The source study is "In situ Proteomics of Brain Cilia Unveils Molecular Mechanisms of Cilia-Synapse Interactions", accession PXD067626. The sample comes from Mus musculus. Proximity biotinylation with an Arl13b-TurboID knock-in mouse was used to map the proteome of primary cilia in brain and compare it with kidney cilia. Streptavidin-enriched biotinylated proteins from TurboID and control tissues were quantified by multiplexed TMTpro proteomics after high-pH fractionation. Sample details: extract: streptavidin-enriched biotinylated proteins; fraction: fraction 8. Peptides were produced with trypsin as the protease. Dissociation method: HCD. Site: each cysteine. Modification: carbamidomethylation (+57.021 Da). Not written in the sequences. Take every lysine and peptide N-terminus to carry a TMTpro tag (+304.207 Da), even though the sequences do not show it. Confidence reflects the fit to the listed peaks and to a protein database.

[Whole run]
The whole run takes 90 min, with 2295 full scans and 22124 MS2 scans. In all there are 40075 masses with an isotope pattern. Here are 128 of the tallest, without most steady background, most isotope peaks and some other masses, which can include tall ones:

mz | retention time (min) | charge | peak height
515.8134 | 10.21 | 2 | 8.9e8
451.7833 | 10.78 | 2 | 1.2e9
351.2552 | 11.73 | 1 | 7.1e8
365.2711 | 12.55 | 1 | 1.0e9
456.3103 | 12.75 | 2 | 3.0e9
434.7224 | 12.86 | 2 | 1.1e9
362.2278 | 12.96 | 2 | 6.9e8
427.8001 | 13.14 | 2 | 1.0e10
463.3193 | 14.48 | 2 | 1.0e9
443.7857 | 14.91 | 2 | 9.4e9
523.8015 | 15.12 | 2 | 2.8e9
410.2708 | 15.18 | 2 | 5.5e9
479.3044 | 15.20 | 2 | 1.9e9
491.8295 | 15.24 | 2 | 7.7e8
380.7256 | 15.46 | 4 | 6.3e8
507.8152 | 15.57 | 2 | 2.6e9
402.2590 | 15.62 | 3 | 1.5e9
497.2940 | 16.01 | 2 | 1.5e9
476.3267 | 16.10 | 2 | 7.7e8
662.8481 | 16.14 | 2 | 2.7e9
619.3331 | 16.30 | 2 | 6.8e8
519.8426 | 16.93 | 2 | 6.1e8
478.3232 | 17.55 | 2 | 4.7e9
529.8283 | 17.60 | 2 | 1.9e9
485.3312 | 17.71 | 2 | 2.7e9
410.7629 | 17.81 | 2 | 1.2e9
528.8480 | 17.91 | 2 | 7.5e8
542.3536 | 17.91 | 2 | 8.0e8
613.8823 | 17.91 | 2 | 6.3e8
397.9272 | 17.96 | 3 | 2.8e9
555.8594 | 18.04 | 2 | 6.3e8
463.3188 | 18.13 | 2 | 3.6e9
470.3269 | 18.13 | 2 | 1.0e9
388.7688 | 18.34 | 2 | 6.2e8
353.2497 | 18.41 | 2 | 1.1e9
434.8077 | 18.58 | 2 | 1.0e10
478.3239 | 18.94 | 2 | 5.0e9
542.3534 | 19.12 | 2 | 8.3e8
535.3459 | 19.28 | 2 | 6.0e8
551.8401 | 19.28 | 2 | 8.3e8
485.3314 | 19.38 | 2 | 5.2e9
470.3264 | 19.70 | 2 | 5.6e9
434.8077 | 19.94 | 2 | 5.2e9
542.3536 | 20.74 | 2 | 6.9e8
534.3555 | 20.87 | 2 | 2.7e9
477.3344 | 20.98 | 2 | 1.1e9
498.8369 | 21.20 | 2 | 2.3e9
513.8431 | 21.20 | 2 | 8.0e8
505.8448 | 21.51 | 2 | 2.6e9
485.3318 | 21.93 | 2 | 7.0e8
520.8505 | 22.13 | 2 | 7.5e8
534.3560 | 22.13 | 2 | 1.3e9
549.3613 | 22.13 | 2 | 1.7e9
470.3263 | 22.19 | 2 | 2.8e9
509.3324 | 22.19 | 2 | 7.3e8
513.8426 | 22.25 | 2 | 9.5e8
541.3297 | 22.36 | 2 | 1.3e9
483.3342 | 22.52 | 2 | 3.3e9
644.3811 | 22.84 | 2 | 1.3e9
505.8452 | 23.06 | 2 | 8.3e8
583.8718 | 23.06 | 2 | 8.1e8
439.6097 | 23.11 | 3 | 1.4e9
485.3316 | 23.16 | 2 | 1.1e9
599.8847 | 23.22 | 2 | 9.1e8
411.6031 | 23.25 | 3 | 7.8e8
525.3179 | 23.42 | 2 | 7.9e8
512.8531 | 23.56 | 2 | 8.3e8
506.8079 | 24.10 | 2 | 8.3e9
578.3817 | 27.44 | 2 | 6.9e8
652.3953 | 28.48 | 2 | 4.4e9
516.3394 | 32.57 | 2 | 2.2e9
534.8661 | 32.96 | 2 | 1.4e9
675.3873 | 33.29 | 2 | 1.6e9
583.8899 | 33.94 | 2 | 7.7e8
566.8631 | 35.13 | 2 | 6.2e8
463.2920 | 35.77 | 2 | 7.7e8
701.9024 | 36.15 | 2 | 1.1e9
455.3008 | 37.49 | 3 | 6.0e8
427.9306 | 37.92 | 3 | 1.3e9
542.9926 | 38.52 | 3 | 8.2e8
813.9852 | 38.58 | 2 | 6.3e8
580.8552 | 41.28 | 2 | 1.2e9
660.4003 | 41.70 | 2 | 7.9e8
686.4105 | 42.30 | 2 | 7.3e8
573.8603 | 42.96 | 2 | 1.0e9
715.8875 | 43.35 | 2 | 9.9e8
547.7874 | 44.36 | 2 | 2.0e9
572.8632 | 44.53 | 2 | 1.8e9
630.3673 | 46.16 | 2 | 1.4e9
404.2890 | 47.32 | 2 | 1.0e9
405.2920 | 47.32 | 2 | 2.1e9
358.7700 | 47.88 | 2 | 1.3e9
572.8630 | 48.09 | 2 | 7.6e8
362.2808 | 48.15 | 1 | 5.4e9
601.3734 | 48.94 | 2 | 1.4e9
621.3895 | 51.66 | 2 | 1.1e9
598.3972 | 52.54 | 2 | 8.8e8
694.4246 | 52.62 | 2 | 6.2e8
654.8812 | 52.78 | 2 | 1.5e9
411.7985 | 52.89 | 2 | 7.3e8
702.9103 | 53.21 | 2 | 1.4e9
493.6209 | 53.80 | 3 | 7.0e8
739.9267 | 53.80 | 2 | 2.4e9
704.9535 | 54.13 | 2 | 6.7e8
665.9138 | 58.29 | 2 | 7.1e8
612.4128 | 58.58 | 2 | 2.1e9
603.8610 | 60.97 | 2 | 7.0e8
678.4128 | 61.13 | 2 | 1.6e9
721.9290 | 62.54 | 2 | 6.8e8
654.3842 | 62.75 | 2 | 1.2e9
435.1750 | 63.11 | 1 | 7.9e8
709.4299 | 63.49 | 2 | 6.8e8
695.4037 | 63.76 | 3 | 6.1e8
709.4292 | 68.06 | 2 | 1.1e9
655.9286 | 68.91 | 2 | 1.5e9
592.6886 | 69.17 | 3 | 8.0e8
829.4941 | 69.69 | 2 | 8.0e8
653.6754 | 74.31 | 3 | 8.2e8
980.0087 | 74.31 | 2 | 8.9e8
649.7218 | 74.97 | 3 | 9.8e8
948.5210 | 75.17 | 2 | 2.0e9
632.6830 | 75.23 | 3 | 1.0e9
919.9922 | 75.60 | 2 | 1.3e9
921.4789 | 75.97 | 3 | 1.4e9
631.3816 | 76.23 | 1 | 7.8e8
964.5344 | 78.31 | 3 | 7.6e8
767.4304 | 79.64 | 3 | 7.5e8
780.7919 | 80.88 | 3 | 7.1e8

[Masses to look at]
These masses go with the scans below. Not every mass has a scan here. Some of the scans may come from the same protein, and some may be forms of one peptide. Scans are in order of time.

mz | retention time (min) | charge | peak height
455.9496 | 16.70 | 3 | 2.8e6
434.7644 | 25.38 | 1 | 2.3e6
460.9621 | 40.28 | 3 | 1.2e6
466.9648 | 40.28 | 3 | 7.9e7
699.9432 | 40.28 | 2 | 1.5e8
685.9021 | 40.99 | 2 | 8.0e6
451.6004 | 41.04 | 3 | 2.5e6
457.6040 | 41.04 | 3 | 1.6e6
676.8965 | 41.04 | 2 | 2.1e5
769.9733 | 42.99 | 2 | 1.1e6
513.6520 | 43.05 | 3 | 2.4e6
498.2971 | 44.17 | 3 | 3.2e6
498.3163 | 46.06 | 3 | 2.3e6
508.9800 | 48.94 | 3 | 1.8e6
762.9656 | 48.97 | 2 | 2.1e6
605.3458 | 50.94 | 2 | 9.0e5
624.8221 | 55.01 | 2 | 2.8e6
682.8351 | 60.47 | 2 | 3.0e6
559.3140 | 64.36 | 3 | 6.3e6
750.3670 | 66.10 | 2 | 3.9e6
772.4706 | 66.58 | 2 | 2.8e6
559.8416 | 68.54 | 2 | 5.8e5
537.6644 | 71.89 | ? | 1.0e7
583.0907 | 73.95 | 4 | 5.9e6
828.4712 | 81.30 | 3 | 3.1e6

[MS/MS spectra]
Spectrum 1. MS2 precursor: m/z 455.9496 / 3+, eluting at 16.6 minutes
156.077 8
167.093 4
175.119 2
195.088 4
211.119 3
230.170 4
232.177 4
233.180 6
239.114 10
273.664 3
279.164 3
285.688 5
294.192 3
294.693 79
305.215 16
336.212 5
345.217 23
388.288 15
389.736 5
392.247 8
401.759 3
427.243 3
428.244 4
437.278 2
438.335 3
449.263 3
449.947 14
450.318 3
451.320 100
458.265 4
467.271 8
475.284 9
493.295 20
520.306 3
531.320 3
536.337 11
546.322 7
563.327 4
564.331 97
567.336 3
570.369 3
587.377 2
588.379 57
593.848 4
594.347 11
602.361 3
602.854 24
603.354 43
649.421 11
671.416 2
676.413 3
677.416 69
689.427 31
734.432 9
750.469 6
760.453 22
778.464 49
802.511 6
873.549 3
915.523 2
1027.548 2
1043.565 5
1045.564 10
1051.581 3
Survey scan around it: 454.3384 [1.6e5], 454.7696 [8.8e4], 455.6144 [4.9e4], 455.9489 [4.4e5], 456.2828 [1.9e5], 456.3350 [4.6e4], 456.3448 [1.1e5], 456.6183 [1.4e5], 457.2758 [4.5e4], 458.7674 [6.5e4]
Leading candidate: STALTHK [confident]
Source protein: Cullin-associated NEDD8-dissociated protein 1 (Cand1, Q6ZQ38)
Marked peaks:
451.320,y1
564.331,b3
294.693,y2^2+
677.416,b4
588.379,y2
778.464,b5
689.427,y3
345.217,y3^2+
760.453,b5-H2O
493.295,b2
305.215,intact tag
449.947,p-H2O^3+
536.337,a3
649.421,a4
239.114,int. TH
475.284,b2-H2O
392.247,b1
546.322,b3-H2O
802.511,y4
750.469,a5
336.212,y3-H2O^2+
458.265,b6^2+
211.119,int. TH-CO
401.759,y4^2+
449.263,b6-H2O^2+
873.549,y5
570.369,y2-H2O
437.278,y5^2+
915.523,b6
671.416,y3-H2O

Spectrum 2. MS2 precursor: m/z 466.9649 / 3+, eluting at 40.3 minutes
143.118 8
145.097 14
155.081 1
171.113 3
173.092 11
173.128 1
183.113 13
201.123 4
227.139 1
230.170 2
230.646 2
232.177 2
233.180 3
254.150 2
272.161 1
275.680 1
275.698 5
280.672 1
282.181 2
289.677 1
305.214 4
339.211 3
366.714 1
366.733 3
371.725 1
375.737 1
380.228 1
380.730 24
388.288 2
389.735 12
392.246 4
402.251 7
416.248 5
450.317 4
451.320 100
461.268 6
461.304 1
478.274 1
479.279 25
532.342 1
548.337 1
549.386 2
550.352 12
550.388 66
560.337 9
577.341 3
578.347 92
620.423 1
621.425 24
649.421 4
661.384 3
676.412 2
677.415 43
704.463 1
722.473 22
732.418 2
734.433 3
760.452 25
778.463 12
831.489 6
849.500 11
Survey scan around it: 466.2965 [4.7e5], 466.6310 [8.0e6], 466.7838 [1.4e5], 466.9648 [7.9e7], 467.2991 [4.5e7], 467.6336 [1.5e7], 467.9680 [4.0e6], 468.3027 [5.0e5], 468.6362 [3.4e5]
Leading candidate: SSVVTAVK [confident]
Source protein: Cullin-associated NEDD8-dissociated protein 1 (Cand1, Q6ZQ38)
Marked peaks:
451.320,y1
578.347,b3
550.388,y2
677.415,b4
760.452,b5-H2O
479.279,b2
621.425,y3
722.473,y4
145.097,int. TA-CO
183.113,int. VT-H2O
778.463,b5
550.352,a3
849.500,b6
173.092,int. TA
560.337,b3-H2O
143.118,int. AV-CO
461.268,b2-H2O
831.489,b6-H2O
275.698,y2^2+
201.123,int. VT
392.246,b1
305.214,intact tag
649.421,a4
171.113,int. AV
254.150,int. VTA-H2O
155.081,int. TA-H2O
272.161,int. VTA
173.128,int. VT-CO
704.463,y4-H2O

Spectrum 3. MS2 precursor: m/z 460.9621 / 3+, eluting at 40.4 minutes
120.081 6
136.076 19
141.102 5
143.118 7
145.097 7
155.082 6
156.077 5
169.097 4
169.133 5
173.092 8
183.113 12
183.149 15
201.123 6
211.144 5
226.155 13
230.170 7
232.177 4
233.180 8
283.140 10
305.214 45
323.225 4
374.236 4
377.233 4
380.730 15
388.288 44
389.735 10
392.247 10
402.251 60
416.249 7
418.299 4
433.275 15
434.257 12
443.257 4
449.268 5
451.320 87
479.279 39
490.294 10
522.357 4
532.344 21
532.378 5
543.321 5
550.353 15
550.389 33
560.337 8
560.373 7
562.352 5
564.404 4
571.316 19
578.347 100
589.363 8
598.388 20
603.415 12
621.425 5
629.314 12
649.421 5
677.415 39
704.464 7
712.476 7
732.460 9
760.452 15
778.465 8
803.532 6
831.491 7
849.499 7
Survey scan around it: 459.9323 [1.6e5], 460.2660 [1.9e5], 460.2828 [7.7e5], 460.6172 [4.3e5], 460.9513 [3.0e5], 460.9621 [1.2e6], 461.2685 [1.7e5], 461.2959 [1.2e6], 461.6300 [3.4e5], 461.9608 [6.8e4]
Leading candidate: no confident match

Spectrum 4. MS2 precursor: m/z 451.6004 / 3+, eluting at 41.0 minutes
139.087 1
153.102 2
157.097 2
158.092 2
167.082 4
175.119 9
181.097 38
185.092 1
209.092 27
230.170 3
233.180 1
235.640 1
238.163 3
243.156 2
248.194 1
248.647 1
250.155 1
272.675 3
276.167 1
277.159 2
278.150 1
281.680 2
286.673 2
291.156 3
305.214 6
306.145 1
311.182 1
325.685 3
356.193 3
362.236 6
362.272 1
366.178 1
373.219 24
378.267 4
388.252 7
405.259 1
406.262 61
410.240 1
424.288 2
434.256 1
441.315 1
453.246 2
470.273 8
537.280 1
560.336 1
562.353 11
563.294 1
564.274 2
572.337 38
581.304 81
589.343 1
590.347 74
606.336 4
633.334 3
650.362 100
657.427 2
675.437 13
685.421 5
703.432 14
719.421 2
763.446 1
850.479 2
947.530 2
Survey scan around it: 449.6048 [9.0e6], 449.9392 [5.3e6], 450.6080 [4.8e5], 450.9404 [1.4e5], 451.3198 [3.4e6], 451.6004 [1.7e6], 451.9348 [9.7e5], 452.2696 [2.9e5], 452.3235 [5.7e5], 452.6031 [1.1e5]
Leading candidate: TPSLPT(-h2o)PPTR [fairly confident]
Source protein: Microtubule-associated protein tau (Mapt, P10637)
Marked peaks:
650.362,y6
590.347,b3
406.262,b1
572.337,b3-H2O
181.097,int. PT(-h2o)
373.219,y3
703.432,b4
675.437,a4
562.353,a3
175.119,y1
470.273,y4
305.214,intact tag
685.421,b4-H2O
378.267,a1
167.082,int. PS-H2O
325.685,y6^2+
356.193,y3-NH3
633.334,y6-NH3
947.530,y9
153.102,int. PT(-h2o)-CO
850.479,y8
453.246,y4-NH3
157.097,int. PS-CO
158.092,y1-NH3
277.159,y5^2+
235.640,y4^2+
278.150,int. PT(-h2o)P
763.446,y7
185.092,int. PS
276.167,y2

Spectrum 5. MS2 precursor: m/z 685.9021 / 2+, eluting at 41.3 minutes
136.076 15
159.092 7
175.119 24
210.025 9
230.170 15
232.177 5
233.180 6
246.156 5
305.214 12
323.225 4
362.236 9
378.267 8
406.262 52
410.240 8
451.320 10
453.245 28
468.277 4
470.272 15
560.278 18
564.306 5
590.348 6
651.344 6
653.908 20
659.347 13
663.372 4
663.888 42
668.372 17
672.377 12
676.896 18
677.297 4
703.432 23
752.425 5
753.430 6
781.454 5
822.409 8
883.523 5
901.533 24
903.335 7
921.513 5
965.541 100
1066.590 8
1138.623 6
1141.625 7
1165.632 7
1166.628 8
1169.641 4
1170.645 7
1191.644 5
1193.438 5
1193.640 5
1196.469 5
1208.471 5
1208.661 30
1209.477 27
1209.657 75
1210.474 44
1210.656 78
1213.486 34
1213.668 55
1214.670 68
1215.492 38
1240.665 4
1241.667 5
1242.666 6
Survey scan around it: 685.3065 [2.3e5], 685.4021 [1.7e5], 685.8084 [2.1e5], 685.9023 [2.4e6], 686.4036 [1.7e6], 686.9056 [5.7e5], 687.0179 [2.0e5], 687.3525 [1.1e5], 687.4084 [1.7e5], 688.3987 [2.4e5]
Relative to scan 4, this peptide measures about 18.01 Da heavier. Recurring here: scan 4's b1, b3, b4, y1 and y4. Shifted by that mass: scan 4's y6 to 668.372, y7 to 781.454, y9 to 965.541.
Leading candidate: TPSLPTPPTR [confident]
Source protein: Microtubule-associated protein tau (Mapt, P10637)
Marked peaks:
965.541,y9
406.262,b1
453.245,y4-NH3
901.533,b6
175.119,y1
703.432,b4
676.896,p-H2O^2+
668.372,y6
470.272,y4
305.214,intact tag
378.267,a1
651.344,y6-NH3
590.348,b3
781.454,y7
883.523,b6-H2O

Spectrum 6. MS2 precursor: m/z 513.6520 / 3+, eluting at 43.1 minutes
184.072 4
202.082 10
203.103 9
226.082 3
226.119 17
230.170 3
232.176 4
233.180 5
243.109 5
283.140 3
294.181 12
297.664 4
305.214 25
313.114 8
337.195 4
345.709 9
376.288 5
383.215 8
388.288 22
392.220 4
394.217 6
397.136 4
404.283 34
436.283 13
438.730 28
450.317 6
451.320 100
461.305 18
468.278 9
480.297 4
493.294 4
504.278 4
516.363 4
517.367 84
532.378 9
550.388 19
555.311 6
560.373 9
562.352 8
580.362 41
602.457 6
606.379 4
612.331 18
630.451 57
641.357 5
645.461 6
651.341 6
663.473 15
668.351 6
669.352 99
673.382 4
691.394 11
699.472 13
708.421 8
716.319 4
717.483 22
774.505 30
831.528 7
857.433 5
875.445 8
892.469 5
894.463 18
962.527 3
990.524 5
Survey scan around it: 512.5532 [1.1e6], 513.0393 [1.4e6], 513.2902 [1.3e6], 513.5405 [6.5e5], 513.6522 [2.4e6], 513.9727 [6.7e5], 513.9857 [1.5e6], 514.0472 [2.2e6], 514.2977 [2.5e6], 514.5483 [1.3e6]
Leading candidate: VLISNQEK [confident]
Source protein: Importin-7 (Ipo7, Q9EPL8)
Marked peaks:
451.320,y1
517.367,b2
630.451,b3
580.362,y2
404.283,b1
305.214,intact tag
717.483,b4
699.472,b4-H2O
691.394,y3-NH3
202.082,int. SN
345.709,y3-H2O^2+
562.352,y2-H2O
708.421,y3
831.528,b5
602.457,a3
376.288,a1
243.109,int. NQ
892.469,y5-NH3
184.072,int. SN-H2O

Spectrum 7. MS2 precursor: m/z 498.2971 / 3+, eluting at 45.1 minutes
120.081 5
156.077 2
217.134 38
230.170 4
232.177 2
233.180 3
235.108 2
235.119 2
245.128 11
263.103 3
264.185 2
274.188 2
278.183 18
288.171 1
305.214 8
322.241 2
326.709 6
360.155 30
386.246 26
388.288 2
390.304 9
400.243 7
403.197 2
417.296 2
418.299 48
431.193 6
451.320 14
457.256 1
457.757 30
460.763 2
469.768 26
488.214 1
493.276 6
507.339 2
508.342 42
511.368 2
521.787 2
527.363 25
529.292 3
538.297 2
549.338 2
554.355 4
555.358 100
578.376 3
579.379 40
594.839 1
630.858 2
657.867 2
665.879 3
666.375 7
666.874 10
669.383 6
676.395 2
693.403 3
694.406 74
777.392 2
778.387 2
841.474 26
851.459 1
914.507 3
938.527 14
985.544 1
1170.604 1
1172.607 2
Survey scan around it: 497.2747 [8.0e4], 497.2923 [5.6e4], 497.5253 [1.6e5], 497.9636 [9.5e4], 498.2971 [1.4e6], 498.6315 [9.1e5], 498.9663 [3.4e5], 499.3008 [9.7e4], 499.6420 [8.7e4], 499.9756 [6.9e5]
Leading candidate: LHPFDAGK [confident]
Source protein: Histone deacetylase 11 (Hdac11, Q91WA3)
Marked peaks:
555.358,b2
694.406,y4
418.299,b1
508.342,y2
579.379,y3
217.134,int. PF-CO
457.757,b5^2+
360.155,int. PFD
469.768,y6^2+
841.474,y5
527.363,a2
278.183,b2^2+
938.527,y6
451.320,y1
245.128,int. PF
390.304,a1
305.214,intact tag
400.243,b4^2+
431.193,int. PFDA
493.276,b6^2+
326.709,b3^2+
120.081,immonium F
263.103,int. FD
914.507,b5
529.292,y7-H2O^2+
460.763,y6-H2O^2+
676.395,y4-H2O
521.787,b7^2+
235.119,int. HP
538.297,y7^2+
235.108,int. FD-CO
985.544,b6
488.214,int. PFDAG

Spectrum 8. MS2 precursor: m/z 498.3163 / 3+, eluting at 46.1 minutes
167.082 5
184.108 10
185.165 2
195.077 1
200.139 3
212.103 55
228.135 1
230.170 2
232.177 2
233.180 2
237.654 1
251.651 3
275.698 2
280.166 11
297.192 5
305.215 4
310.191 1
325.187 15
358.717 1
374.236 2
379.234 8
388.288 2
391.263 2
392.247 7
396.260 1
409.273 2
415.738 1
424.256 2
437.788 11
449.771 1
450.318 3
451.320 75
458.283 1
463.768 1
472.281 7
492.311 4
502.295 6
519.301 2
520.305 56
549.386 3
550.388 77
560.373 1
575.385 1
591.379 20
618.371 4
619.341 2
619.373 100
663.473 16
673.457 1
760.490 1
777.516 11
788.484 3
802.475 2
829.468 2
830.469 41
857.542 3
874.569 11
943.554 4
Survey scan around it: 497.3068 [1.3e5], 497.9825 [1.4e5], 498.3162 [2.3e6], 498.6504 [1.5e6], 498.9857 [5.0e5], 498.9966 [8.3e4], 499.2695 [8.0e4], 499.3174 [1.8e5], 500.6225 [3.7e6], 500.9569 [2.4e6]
Leading candidate: SQVPNIVK [confident]
Source protein: Cullin-associated NEDD8-dissociated protein 1 (Cand1, Q6ZQ38)
Marked peaks:
619.373,b3
550.388,y2
451.320,y1
520.305,b2
212.103,int. PN
830.469,b5
591.379,a3
663.473,y3
325.187,int. QVP
777.516,y4
874.569,y5
437.788,y5^2+
184.108,int. PN-CO
392.247,b1
502.295,b2-H2O
492.311,p-H2O^3+
943.554,b6
305.215,intact tag
200.139,int. QV-CO
857.542,y5-NH3
802.475,a5
424.256,int. VPNI
275.698,y2^2+
228.135,int. QV
760.490,y4-NH3

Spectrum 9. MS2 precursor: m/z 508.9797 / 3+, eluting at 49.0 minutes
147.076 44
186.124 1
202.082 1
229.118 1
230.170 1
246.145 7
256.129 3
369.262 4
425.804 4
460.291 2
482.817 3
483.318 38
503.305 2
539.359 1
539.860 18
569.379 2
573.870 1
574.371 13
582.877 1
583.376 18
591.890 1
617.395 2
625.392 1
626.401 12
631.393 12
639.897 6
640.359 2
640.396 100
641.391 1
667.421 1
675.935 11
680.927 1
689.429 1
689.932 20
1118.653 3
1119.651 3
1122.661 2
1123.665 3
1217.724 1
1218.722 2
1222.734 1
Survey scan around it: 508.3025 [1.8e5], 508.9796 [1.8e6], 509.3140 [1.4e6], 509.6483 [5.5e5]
Leading candidate: KLDLSNVQ [confident]
Source protein: Microtubule-associated protein tau (Mapt, P10637)
Marked peaks:
640.396,b6^2+
147.076,y1
483.318,b3^2+
689.932,b7^2+
539.860,b4^2+
583.376,b5^2+
574.371,b5-H2O^2+
631.393,b6-H2O^2+
246.145,y2
425.804,b2^2+
369.262,b1^2+
503.305,p-NH3^3+
229.118,y2-NH3
202.082,int. SN
680.927,b7-H2O^2+

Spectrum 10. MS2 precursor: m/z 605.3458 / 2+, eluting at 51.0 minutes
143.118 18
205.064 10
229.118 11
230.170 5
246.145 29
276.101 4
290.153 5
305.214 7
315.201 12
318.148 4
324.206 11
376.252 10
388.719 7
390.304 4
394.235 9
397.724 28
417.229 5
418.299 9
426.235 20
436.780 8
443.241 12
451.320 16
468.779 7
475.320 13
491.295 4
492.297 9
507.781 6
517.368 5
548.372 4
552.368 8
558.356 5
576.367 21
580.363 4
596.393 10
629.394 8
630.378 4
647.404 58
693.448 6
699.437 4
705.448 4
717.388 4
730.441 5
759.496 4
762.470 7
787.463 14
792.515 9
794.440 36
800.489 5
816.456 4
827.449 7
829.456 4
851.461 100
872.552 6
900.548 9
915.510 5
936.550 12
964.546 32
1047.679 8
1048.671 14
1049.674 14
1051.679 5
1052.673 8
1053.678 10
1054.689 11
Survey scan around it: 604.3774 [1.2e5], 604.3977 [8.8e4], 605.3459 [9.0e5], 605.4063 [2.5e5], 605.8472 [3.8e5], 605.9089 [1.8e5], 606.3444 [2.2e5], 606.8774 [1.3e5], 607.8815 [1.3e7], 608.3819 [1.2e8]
Leading candidate: AVTAM(ox)GILN [confident]
Source protein: Importin-7 (Ipo7, Q9EPL8)
Marked peaks:
851.461,b6
647.404,b4
794.440,b5
964.546,b7
246.145,y2
576.367,b3
787.463,b6-CH4SO
475.320,b2
936.550,a7
229.118,y2-NH3
205.064,int. M(ox)G
376.252,b1
900.548,b7-CH4SO
629.394,b4-H2O
305.214,intact tag
558.356,b3-H2O
730.441,b5-CH4SO
548.372,a3
318.148,int. M(ox)GI
276.101,int. AM(ox)G

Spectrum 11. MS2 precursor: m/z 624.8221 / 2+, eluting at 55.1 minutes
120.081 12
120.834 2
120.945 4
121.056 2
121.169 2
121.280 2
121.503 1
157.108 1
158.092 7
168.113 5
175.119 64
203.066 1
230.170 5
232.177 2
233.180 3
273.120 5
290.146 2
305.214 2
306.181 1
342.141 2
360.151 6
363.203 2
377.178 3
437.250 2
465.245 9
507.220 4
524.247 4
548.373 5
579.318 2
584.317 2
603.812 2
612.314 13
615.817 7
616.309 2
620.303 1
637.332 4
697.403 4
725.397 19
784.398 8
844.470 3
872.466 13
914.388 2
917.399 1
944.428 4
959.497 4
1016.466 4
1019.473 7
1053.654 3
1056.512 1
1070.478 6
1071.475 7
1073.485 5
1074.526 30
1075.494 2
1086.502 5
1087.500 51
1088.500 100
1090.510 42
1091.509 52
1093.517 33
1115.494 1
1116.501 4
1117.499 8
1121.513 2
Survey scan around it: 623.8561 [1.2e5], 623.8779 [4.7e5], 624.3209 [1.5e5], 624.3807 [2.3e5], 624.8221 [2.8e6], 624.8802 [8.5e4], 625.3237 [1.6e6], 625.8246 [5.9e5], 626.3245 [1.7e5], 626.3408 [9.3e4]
Leading candidate: CFLFSDR [confident]
Source protein: Adenylosuccinate lyase (Adsl, P54822)
Marked peaks:
175.119,y1
1074.526,b6
725.397,b3
612.314,b2
872.466,b4
120.081,immonium F
465.245,b1
784.398,y6
615.817,p-H2O^2+
158.092,y1-NH3
360.151,y3-NH3
273.120,y2-NH3
959.497,b5
524.247,y4
507.220,y4-NH3
697.403,a3
637.332,y5
377.178,y3
844.470,a4
290.146,y2
584.317,a2
616.309,p-NH3^2+
305.214,intact tag
437.250,a1
1056.512,b6-H2O
157.108,y1-H2O
620.303,y5-NH3

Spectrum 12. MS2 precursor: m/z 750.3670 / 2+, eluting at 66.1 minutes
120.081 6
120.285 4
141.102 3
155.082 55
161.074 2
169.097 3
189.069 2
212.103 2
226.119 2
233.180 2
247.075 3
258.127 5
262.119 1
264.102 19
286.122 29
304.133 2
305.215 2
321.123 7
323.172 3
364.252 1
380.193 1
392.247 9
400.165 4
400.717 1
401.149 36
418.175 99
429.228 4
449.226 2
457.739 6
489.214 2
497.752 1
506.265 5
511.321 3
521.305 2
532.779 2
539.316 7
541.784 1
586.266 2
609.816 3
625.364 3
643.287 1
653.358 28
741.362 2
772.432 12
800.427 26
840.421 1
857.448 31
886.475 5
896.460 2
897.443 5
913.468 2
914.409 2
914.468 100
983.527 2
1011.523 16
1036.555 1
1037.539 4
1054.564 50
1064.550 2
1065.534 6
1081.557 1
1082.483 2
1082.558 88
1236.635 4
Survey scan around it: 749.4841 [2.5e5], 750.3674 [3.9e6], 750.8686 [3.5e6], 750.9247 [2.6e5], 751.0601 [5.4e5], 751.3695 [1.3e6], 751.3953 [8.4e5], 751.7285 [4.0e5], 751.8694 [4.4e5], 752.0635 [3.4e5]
Leading candidate: SFNFGGPAPGMN [confident]
Source protein: Importin-7 (Ipo7, Q9EPL8)
Marked peaks:
914.468,b6
418.175,y4
1082.558,b8
155.082,int. GP
1054.564,a8
401.149,y4-NH3
857.448,b5
286.122,int. PGM
653.358,b3
800.427,b4
264.102,y2
1011.523,b7
772.432,a4
392.247,b1
321.123,y3
539.316,b2
1065.534,b8-NH3
120.081,immonium F
897.443,b6-NH3
886.475,a6
400.165,y4-H2O
1236.635,b10
625.364,a3
141.102,int. PA-CO
323.172,int. GPAP
247.075,y2-NH3
511.321,a2
169.097,int. PA
305.215,intact tag
586.266,y6
161.074,int. GM-CO
896.460,b6-H2O
983.527,a7
226.119,int. GPA
189.069,int. GM
1064.550,b8-H2O
489.214,y5
521.305,b2-H2O
741.362,p-H2O^2+
212.103,int. GGP
840.421,b5-NH3
262.119,int. FN
643.287,y7
364.252,a1

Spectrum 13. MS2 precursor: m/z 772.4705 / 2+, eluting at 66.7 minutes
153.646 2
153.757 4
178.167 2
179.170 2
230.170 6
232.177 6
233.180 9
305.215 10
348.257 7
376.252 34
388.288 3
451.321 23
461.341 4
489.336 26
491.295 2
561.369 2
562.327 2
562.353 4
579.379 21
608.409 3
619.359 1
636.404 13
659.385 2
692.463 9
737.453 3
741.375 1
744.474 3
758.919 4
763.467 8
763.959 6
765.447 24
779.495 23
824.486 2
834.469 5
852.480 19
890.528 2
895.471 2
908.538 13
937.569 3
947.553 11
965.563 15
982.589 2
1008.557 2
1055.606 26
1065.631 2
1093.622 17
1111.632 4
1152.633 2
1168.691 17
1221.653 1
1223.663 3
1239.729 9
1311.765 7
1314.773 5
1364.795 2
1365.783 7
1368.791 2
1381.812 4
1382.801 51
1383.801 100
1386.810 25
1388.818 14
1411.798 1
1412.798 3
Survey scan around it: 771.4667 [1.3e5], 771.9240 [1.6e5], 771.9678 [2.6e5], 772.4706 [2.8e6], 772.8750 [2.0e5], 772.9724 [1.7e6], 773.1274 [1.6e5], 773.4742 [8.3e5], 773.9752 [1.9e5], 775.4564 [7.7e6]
Leading candidate: AIFESIQK [confident]
Source protein: Cullin-associated NEDD8-dissociated protein 1 (Cand1, Q6ZQ38)
Marked peaks:
376.252,b1
1055.606,y6
489.336,b2
765.447,b4
451.321,y1
779.495,y4
579.379,y2
852.480,b5
1168.691,y7
1093.622,b7
965.563,b6
908.538,y5
636.404,b3
947.553,b6-H2O
305.215,intact tag
692.463,y3
763.467,p-H2O^2+
348.257,a1
763.959,p-NH3^2+
834.469,b5-H2O
562.353,y2-NH3
461.341,a2
937.569,a6
737.453,a4
608.409,a3
561.369,y2-H2O
890.528,y5-H2O
1065.631,a7
824.486,a5

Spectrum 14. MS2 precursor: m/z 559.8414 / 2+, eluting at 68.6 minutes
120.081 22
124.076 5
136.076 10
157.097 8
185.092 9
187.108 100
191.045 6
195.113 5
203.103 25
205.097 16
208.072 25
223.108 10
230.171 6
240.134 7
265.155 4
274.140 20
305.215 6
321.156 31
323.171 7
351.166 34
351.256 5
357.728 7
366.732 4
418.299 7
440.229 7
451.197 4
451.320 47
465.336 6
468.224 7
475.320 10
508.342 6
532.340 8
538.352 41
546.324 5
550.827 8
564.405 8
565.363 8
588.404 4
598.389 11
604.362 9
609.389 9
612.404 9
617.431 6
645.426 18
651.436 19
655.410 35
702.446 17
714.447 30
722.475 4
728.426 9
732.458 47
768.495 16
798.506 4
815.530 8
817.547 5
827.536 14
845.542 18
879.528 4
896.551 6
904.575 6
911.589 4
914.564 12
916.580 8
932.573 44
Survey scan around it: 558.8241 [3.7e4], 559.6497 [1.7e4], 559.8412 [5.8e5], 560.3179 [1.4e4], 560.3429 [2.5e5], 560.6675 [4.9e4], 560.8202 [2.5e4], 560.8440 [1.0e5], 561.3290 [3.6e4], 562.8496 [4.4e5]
Leading candidate: LGGLSISPA [confident]
Source protein: Histone deacetylase 11 (Hdac11, Q91WA3)
Marked peaks:
187.108,y2
732.458,b5
932.573,b7
714.447,b5-H2O
274.140,y3
845.542,b6
645.426,b4
827.536,b6-H2O
914.564,b7-H2O
475.320,b2
532.340,b3
418.299,b1
904.575,a7
617.431,a4
305.215,intact tag
817.547,a6

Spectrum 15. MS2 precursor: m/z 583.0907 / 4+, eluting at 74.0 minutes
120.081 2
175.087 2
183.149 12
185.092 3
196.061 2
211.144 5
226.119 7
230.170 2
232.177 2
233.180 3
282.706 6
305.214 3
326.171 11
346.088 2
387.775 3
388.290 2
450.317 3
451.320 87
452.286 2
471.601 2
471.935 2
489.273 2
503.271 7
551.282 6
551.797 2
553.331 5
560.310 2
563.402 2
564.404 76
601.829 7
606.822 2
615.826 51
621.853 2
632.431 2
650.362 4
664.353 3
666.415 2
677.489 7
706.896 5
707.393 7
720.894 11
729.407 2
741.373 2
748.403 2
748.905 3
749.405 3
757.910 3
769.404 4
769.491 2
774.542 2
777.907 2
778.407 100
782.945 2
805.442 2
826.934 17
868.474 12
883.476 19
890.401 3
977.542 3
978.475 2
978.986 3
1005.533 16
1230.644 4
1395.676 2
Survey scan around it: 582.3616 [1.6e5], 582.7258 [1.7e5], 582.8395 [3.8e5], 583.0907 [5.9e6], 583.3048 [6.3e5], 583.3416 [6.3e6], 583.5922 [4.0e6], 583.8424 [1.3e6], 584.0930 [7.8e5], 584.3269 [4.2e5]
Leading candidate: FTISDHPQPIDPLLK [confident]
Source protein: Cullin-associated NEDD8-dissociated protein 1 (Cand1, Q6ZQ38)
Marked peaks:
778.407,b11^2+
451.320,y1
564.404,y2
615.826,b8^2+
883.476,b13^2+
826.934,b12^2+
1005.533,b6
183.149,int. PI-CO
868.474,b5
720.894,b10^2+
326.171,int. PID
677.489,y3
226.119,int. PQ
503.271,b6^2+
551.282,int. PQPID
282.706,y2^2+
211.144,int. PI
553.331,b2
1230.644,b8
769.404,b11-H2O^2+
305.214,intact tag
387.775,y4^2+
977.542,a6
664.353,b9^2+
452.286,b1
666.415,b3
774.542,y4
120.081,immonium F
551.797,b7^2+
606.822,b8-H2O^2+

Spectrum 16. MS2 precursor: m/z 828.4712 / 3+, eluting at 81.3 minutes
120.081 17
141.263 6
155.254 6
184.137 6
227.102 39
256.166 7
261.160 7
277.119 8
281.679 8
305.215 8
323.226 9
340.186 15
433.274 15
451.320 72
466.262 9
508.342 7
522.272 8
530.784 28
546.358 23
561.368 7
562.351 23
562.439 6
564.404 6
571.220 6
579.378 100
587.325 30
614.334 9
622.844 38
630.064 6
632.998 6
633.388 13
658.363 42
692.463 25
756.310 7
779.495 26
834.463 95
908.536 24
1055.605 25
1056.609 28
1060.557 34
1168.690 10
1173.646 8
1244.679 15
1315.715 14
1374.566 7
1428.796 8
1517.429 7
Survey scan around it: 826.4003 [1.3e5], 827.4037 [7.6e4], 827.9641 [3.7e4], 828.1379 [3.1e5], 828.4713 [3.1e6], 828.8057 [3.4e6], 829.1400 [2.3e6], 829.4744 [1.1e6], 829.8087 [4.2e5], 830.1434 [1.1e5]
Relative to scan 13, this peptide measures about 939.47 Da heavier. Shared peaks include that scan's y1, y2, y3, y4, y5, y6 and y7. Moved by the same mass: scan 13's b1 to 1315.715 (b10 here), b2 to 1428.796 (b11 here).
Leading candidate: QISSNPELAAIFESIQK [confident]
Source protein: Cullin-associated NEDD8-dissociated protein 1 (Cand1, Q6ZQ38)
Marked peaks:
579.378,y2
834.463,b5
451.320,y1
227.102,int. PE
1060.557,b7
1056.609,y6 iso1
779.495,y4
1055.605,y6
692.463,y3
908.536,y5
546.358,b2
562.351,y2-NH3
120.081,immonium F
433.274,b1
340.186,int. PEL
1244.679,b9
1315.715,b10
633.388,b3
1168.690,y7
305.215,intact tag
1428.796,b11
1173.646,b8
281.679,y2-NH3^2+
277.119,int. FE
561.368,y2-H2O
261.160,int. IF
256.166,int. LAA

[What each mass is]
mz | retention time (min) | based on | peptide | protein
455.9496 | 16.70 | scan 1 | STALTHK | Cand1
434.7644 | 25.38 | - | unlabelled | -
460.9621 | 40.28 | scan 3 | unlabelled | -
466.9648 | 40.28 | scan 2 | SSVVTAVK | Cand1
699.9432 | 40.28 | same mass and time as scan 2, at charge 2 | SSVVTAVK | Cand1
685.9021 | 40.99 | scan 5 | TPSLPTPPTR | Mapt
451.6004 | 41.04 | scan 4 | TPSLPT(-h2o)PPTR | Mapt
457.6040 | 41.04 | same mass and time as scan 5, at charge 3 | TPSLPTPPTR | Mapt
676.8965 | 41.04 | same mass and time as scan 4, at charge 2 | TPSLPT(-h2o)PPTR | Mapt
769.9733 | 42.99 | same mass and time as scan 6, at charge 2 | VLISNQEK | Ipo7
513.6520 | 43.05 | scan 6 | VLISNQEK | Ipo7
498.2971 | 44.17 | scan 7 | LHPFDAGK | Hdac11
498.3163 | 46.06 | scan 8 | SQVPNIVK | Cand1
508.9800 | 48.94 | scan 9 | KLDLSNVQ | Mapt
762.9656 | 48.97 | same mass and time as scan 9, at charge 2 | KLDLSNVQ | Mapt
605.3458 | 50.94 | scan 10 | AVTAM(ox)GILN | Ipo7
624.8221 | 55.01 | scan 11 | CFLFSDR | Adsl
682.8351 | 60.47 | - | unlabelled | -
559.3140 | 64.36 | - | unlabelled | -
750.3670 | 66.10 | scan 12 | SFNFGGPAPGMN | Ipo7
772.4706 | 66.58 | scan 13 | AIFESIQK | Cand1
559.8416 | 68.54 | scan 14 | LGGLSISPA | Hdac11
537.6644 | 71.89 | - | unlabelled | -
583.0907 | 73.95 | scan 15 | FTISDHPQPIDPLLK | Cand1
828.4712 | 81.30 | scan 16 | QISSNPELAAIFESIQK | Cand1

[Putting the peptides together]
- Scans 1, 2, 8, 13, 15 and 16: 6 peptides of Cullin-associated NEDD8-dissociated protein 1 (Cand1, Q6ZQ38). These scans cover residues 430-437, 787-793, 983-1005 and 1201-1217 of its 1230 residues.
- Scans 4, 5 and 9: 2 peptides of Microtubule-associated protein tau (Mapt, P10637). These scans cover residues 504-513 and 573-580 of its 733 residues.
- Scans 6, 10 and 12: 3 peptides of Importin-7 (Ipo7, Q9EPL8). These scans cover residues 523-530, 605-613 and 1027-1038 of its 1038 residues.
- Scans 7 and 14: 2 peptides of Histone deacetylase 11 (Hdac11, Q91WA3). These scans cover residues 34-41 and 268-276 of its 347 residues.